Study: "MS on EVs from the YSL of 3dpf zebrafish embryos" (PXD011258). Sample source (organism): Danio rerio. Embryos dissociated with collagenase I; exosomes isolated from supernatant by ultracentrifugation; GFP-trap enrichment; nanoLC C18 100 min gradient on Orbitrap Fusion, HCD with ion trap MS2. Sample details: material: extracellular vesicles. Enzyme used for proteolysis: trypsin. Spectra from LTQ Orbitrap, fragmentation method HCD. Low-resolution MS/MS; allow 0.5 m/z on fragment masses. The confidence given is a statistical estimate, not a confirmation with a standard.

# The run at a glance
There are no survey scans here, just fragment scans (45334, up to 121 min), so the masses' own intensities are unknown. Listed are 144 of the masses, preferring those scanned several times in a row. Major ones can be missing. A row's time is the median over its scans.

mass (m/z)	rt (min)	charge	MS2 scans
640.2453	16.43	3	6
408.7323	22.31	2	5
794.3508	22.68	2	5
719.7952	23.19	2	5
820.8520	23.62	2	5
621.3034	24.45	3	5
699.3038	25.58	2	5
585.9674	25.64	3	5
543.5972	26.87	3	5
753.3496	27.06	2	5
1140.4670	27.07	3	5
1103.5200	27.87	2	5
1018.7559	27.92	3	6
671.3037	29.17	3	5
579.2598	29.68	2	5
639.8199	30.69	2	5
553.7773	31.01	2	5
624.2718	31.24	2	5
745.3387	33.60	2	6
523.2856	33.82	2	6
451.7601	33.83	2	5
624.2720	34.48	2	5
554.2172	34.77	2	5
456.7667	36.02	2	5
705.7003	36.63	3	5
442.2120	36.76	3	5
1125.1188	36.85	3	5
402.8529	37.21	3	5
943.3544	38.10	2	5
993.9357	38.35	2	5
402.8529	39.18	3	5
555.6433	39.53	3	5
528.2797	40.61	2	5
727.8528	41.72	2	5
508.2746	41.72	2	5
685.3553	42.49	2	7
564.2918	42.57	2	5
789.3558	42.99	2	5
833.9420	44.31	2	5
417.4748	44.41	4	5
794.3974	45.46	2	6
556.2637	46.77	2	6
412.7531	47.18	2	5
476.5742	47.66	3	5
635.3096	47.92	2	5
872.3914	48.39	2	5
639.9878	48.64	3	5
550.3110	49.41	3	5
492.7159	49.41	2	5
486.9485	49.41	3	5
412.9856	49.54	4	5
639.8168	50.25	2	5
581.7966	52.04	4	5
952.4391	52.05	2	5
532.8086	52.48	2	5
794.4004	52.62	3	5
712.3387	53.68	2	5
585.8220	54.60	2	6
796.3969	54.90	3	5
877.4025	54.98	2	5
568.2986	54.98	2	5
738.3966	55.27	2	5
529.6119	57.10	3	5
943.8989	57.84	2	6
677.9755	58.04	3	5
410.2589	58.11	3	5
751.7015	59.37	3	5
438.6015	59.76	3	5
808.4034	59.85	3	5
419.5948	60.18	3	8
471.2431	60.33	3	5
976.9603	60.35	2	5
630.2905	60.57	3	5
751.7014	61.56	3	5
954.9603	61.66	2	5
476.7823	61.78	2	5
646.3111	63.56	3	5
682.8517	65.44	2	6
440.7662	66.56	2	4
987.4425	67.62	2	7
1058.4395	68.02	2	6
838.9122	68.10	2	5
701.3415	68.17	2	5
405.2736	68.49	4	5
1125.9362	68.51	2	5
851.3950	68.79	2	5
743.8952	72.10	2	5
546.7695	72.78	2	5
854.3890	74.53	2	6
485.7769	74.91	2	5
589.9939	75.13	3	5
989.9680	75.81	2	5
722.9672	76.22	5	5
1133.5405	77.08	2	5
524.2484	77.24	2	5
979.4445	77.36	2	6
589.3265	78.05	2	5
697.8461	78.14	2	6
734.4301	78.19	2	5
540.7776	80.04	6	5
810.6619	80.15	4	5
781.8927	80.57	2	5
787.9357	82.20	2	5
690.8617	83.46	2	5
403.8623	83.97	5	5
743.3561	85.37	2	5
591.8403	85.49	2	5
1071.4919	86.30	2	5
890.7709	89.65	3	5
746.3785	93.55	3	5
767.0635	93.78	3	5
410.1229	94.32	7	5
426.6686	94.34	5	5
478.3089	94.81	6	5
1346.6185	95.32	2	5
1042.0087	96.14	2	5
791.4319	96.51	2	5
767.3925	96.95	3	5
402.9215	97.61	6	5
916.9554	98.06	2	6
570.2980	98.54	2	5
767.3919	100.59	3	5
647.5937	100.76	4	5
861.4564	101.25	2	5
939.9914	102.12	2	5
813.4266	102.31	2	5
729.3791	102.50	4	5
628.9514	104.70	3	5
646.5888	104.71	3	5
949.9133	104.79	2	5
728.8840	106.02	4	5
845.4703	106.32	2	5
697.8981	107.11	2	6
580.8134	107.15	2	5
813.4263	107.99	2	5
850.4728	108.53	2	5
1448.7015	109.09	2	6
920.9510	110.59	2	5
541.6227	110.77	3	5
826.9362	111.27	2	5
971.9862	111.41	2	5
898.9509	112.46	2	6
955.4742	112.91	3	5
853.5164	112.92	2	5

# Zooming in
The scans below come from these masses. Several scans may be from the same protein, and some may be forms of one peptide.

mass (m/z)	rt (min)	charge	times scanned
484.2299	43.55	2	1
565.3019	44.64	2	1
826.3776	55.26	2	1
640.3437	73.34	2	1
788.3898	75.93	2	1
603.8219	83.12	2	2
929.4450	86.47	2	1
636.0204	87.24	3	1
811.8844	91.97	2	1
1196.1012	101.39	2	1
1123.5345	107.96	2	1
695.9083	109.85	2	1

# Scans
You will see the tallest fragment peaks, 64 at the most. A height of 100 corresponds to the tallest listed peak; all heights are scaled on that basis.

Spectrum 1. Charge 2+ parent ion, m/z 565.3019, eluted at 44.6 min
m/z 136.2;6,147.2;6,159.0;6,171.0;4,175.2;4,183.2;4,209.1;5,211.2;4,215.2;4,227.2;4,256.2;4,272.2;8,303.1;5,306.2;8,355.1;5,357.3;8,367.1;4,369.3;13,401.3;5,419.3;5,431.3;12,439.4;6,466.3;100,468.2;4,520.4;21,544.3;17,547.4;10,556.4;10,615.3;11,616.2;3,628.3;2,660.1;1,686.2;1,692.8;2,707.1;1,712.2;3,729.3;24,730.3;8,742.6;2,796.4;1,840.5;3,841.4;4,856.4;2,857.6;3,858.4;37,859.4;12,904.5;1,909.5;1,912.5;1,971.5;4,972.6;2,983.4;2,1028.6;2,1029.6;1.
Peptide call: TGIENALQQR
Reliability: high, 99%
From: Epithelial cell adhesion molecule (epcam, A0AC58H463)
Explained peaks:
858.4	y7
729.3	y6
544.3	y4
431.3	y3
859.4	y7 isotope
615.3	y5
556.4	parent-H2O 2+
730.3	y6 isotope
272.2	b3
159.0	b2
303.1	y2
401.3	b4
175.2	y1
841.4	y7-NH3
971.5	y8
840.5	y7-H2O
616.2	y5 isotope
972.6	y8 isotope

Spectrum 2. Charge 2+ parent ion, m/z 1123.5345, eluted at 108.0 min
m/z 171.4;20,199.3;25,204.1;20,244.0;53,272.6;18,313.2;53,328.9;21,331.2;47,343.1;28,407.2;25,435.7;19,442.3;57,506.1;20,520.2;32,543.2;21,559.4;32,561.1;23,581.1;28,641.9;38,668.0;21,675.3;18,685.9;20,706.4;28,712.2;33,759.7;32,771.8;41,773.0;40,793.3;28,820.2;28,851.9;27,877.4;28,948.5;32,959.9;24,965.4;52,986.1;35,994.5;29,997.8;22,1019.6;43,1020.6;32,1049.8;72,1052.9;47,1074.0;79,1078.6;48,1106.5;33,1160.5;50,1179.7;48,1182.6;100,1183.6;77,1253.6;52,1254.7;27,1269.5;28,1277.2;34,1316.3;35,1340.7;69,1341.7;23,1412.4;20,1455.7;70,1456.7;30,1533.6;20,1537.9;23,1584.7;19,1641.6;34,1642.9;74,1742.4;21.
Peptide call: VVNEYGEDSAYAELFVEGVR
Reliability: high, 99%
From: Titin isoform X1 (ttn.1, A0AC58GHJ4)
Explained peaks:
1182.6	y10
1074.0	y19 2+
1183.6	y10 isotope
1455.7	y13
1340.7	y12
442.3	b4
313.2	b3
965.4	a9
1253.6	y11
331.2	y3
1019.6	y9
1641.6	y15
559.4	y5
948.5	y8
1020.6	y9 isotope
1456.7	y13 isotope
706.4	y6
793.3	y14 2+
1254.7	y11 isotope
199.3	b2
1341.7	y12 isotope
1584.7	y14

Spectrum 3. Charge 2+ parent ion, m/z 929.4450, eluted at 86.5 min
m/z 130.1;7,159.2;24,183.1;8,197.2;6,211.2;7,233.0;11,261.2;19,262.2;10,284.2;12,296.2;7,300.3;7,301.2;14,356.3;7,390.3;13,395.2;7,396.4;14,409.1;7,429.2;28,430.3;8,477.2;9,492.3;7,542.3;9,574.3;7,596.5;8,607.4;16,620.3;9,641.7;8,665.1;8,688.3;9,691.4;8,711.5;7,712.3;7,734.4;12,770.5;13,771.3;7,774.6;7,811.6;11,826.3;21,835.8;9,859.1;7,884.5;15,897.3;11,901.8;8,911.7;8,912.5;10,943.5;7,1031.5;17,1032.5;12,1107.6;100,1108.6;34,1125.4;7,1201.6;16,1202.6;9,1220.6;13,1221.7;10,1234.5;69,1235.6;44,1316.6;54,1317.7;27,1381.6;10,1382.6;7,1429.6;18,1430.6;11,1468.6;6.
Peptide call: FDNTC[Carbamidomethyl]LPLASTTQFSR
Reliability: fairly high, 90%
From: Dysferlin isoform X1 (dysf, A0A8M9QH25)
Explained peaks:
1107.6	y10
1108.6	y10 isotope
826.3	y7
1220.6	y11
734.4	b6-NH3
1032.5	b9
897.3	y8
1221.7	y11 isotope
620.3	y5-H2O or b5-H2O
943.5	b8-H2O
409.1	y3

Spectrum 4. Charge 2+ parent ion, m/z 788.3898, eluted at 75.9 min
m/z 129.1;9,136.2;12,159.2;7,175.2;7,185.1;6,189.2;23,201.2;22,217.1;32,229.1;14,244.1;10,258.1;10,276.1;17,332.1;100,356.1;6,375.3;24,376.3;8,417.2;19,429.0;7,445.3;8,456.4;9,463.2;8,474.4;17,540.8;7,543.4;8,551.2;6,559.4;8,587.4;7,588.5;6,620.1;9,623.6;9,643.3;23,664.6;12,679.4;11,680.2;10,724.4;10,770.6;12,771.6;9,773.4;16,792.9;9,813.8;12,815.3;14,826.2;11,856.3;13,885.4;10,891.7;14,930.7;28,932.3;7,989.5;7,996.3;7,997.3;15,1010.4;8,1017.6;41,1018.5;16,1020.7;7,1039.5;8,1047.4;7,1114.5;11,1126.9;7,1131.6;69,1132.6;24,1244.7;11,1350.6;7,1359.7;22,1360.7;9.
Peptide call: SEDINSDDLLVVEK
Reliability: high, 99%
From: Dysferlin isoform X1 (dysf, A0A8M9QH25)
Explained peaks:
332.1	b3
1131.6	y10
1017.6	y9
217.1	b2
930.7	y8
1132.6	y10 isotope
375.3	y3
189.2	a2
1359.7	y12
417.2	a4
474.4	y4
276.1	y2
1018.5	y9 isotope
1114.5	y10-NH3
1244.7	y11
258.1	y2-H2O
129.1	y1-H2O
1360.7	y12 isotope
445.3	b4
559.4	b5
376.3	y3 isotope
989.5	b9
587.4	y5

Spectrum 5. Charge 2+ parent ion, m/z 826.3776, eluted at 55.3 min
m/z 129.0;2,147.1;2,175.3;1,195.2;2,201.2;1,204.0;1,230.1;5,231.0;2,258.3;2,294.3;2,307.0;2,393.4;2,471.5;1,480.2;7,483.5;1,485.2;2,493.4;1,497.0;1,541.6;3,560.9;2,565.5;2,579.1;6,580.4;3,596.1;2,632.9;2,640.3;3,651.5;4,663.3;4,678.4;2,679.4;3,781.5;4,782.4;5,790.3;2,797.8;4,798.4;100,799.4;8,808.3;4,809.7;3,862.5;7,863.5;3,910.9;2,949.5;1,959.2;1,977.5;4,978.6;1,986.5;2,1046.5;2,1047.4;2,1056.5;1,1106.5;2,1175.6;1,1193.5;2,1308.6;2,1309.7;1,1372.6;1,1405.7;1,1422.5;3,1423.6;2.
Peptide call: TQNDSEDPSVVGEFK
Reliability: high, 99%
From: Dysferlin isoform X1 (dysf, A0A8M9QH25)
Explained peaks:
862.5	y8
480.2	y4
230.1	b2
977.5	y9
1422.5	y13
863.5	y8 isotope
1193.5	y11
678.4	y6
790.3	b7
1106.5	y10
1423.6	y13 isotope
147.1	y1
978.6	y9 isotope

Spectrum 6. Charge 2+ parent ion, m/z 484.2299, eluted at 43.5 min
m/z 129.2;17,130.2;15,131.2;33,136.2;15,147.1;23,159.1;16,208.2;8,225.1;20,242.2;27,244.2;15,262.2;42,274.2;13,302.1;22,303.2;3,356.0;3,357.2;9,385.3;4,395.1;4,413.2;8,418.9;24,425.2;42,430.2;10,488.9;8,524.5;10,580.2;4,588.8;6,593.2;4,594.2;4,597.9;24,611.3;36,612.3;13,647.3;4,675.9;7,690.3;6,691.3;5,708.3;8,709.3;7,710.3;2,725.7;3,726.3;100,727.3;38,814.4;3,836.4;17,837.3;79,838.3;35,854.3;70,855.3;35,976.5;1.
Peptide call: IQDWYDK
Reliability: high, 98%
From: Keratin, type I cytoskeletal 9 (KRT9, P35527, Homo sapiens) (or a close relative), a common contaminant
Explained peaks:
726.3	y5
854.3	y6
425.2	y3
262.2	y2
727.3	y5 isotope
611.3	y4
855.3	y6 isotope
242.2	b2
418.9	y6-H2O 2+
147.1	y1
225.1	b2-NH3
836.4	y6-H2O
129.2	y1-H2O
159.1	Imm-W
136.2	Imm-Y
244.2	y2-H2O
612.3	y4 isotope
357.2	b3
708.3	y5-H2O
594.2	y4-NH3
593.2	y4-H2O

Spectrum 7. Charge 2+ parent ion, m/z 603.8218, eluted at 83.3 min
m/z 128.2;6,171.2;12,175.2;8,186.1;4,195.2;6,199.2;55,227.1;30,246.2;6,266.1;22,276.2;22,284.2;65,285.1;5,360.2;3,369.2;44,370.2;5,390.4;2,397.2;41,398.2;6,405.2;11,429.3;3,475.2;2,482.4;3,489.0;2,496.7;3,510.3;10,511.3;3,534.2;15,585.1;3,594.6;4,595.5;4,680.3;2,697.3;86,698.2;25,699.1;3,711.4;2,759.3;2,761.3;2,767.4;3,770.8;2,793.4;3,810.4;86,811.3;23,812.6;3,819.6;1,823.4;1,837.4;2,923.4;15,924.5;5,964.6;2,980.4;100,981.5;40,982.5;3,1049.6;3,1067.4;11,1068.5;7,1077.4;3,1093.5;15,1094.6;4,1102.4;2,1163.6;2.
Peptide call: none found

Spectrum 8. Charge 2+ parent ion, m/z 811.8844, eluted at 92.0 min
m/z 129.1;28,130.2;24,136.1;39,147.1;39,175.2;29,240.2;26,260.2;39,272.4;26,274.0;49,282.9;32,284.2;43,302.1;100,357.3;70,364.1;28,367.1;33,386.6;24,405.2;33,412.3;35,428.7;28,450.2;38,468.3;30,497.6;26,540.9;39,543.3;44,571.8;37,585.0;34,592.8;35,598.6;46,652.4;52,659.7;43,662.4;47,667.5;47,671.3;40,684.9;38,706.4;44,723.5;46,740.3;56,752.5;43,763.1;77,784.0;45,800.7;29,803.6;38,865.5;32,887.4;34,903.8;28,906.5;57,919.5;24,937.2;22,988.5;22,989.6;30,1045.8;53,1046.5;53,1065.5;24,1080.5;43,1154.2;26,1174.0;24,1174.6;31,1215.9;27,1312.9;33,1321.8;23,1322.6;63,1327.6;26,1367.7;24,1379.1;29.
Peptide call: DWFEGTFGASLQHK
Reliability: high, 99%
From: Alkylglycerone-phosphate synthase (agps, Q7ZVJ9)
Explained peaks:
302.1	b2
740.3	y7
274.0	a2
284.2	y2
147.1	y1
412.3	y3
887.4	y8
1174.6	y11
129.1	y1-H2O
1321.8	y12
988.5	y9

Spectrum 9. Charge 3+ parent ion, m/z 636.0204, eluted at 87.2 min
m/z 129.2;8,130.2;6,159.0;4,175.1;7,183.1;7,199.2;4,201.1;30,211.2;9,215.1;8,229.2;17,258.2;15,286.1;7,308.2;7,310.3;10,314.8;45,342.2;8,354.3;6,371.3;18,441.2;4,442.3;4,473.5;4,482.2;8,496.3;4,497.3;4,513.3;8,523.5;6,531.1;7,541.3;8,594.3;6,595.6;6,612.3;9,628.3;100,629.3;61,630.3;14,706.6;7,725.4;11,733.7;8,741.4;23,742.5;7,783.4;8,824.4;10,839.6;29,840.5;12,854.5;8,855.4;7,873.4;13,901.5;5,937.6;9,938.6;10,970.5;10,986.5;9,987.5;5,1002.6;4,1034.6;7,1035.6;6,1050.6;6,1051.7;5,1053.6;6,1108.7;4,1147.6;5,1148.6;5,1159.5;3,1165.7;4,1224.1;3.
Peptide call: EVLVDKDGPVLLPC[Carbamidomethyl]PVR
Reliability: high, 99%
From: Uncharacterized protein isoform X1 (si:ch211-113g11.6, A0AC58HGW0)
Explained peaks:
628.3	y5
314.8	y5 2+
201.1	a2
839.6	y15 2+
741.4	y6
371.3	y3
229.2	b2
612.3	y11 2+
783.4	y14 2+
733.7	y13 2+
342.2	b3
513.3	y4-H2O
854.5	y7
531.1	y4
742.5	y6 isotope
175.1	y1
1034.6	b10-H2O
1050.6	y9
1148.6	b11-NH3
1051.7	y9 isotope
441.2	b4
1165.7	b11

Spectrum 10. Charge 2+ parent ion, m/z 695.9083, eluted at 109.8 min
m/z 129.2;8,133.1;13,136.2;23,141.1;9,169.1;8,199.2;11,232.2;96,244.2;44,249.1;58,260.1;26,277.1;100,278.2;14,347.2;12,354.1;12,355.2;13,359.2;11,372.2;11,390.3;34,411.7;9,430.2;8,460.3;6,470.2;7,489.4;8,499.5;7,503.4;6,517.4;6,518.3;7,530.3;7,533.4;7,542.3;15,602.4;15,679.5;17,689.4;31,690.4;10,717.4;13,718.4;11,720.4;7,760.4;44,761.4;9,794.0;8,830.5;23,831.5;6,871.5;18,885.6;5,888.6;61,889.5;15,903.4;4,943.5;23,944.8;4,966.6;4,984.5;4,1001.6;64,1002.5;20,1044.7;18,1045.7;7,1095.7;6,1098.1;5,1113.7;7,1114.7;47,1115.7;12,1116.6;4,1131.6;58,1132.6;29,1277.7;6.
Peptide call: IYIIQAFGLQPK
Reliability: high, 99%
From: Dysferlin isoform X1 (dysf, A0A8M9QH25)
Explained peaks:
277.1	b2
1001.6	y9
888.6	y8
249.1	a2
1114.7	y10
244.2	y2
760.4	y7
390.3	b3
689.4	y6
260.1	b2-NH3
136.2	Imm-Y
871.5	y8-NH3
889.5	y8 isotope
542.3	y5
355.2	y3-NH3
1115.7	y10 isotope
354.1	y3-H2O
372.2	y3 or b3-H2O
690.4	y6 isotope
761.4	y7 isotope
129.2	y1-H2O
503.4	b4
1277.7	y11
984.5	y9-NH3

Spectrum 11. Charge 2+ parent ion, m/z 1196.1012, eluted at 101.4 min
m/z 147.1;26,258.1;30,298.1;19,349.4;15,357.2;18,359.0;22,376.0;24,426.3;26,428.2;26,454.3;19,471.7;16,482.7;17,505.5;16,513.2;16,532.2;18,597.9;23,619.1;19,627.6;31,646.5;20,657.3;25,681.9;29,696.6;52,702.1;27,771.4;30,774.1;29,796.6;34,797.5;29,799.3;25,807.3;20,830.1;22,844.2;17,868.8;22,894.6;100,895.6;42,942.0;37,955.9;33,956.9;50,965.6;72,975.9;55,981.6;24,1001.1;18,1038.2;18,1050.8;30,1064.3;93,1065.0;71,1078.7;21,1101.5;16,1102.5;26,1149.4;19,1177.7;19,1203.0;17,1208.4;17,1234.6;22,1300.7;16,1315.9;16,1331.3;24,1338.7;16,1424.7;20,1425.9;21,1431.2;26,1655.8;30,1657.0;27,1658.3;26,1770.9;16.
Peptide call: TYPC[Carbamidomethyl]TISGSSC[Carbamidomethyl]VLAPTPELPLK
Reliability: high, 99%
From: Uncharacterized protein isoform X1 (si:ch211-113g11.6, A0AC58HGW0)
Explained peaks:
894.6	y8
1064.3	y20 2+
965.6	y9
696.6	y6
895.6	y8 isotope
1655.8	y16
1657.0	y16 isotope
147.1	y1
1425.9	y13 isotope
1078.7	y10
1424.7	y13
1177.7	y11
357.2	y3

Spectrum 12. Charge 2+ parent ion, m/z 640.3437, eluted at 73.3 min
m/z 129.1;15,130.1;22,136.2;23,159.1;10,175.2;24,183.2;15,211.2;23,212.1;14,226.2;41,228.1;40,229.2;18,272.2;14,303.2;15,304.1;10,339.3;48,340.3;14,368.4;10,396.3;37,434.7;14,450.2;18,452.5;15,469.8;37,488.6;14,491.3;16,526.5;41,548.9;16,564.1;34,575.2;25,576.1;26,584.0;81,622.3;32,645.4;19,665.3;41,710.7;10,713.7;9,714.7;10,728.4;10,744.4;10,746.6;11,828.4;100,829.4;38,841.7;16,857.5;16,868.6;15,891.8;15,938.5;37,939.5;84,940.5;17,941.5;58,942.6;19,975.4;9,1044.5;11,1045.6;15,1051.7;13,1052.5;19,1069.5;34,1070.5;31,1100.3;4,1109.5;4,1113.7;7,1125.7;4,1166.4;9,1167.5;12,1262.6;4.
Peptide call: LPQIYTNFQR
Reliability: high, 99%
From: Lysosomal amino acid transporter 1 homolog (slc66a1, A0A8N7UY59)
Explained peaks:
828.4	y6
584.0	y9 2+
941.5	y7
339.3	b3
665.3	y5
829.4	y6 isotope
564.1	y4
1069.5	y8
175.2	y1
211.2	b2
136.2	Imm-Y
942.6	y7 isotope
1052.5	y8-NH3
450.2	y3
183.2	a2
303.2	y2

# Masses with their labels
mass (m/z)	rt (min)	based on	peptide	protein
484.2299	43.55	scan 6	IQDWYDK	KRT9 of Homo sapiens (or a close relative), a contaminant
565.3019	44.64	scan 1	TGIENALQQR	epcam
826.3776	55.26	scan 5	TQNDSEDPSVVGEFK	dysf
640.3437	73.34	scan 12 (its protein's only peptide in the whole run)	LPQIYTNFQR	slc66a1 (rests on one peptide)
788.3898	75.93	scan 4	SEDINSDDLLVVEK	dysf
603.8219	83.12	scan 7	no label	-
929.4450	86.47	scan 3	FDNTC[Carbamidomethyl]LPLASTTQFSR	dysf
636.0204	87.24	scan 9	EVLVDKDGPVLLPC[Carbamidomethyl]PVR	si:ch211-113g11.6
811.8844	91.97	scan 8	DWFEGTFGASLQHK	agps
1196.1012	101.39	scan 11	TYPC[Carbamidomethyl]TISGSSC[Carbamidomethyl]VLAPTPELPLK	si:ch211-113g11.6
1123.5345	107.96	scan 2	VVNEYGEDSAYAELFVEGVR	ttn.1
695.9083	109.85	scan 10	IYIIQAFGLQPK	dysf

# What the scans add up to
- Scans 3, 4, 5 and 10: 4 peptides of Dysferlin isoform X1 (dysf, A0A8M9QH25). These scans cover residues 575-588, 627-642, 1565-1579 and 1615-1626 of its 2118 residues.
- Scans 9 and 11: 2 peptides of Uncharacterized protein isoform X1 (si:ch211-113g11.6, A0AC58HGW0). These scans cover residues 528-544 and 560-581 of its 632 residues.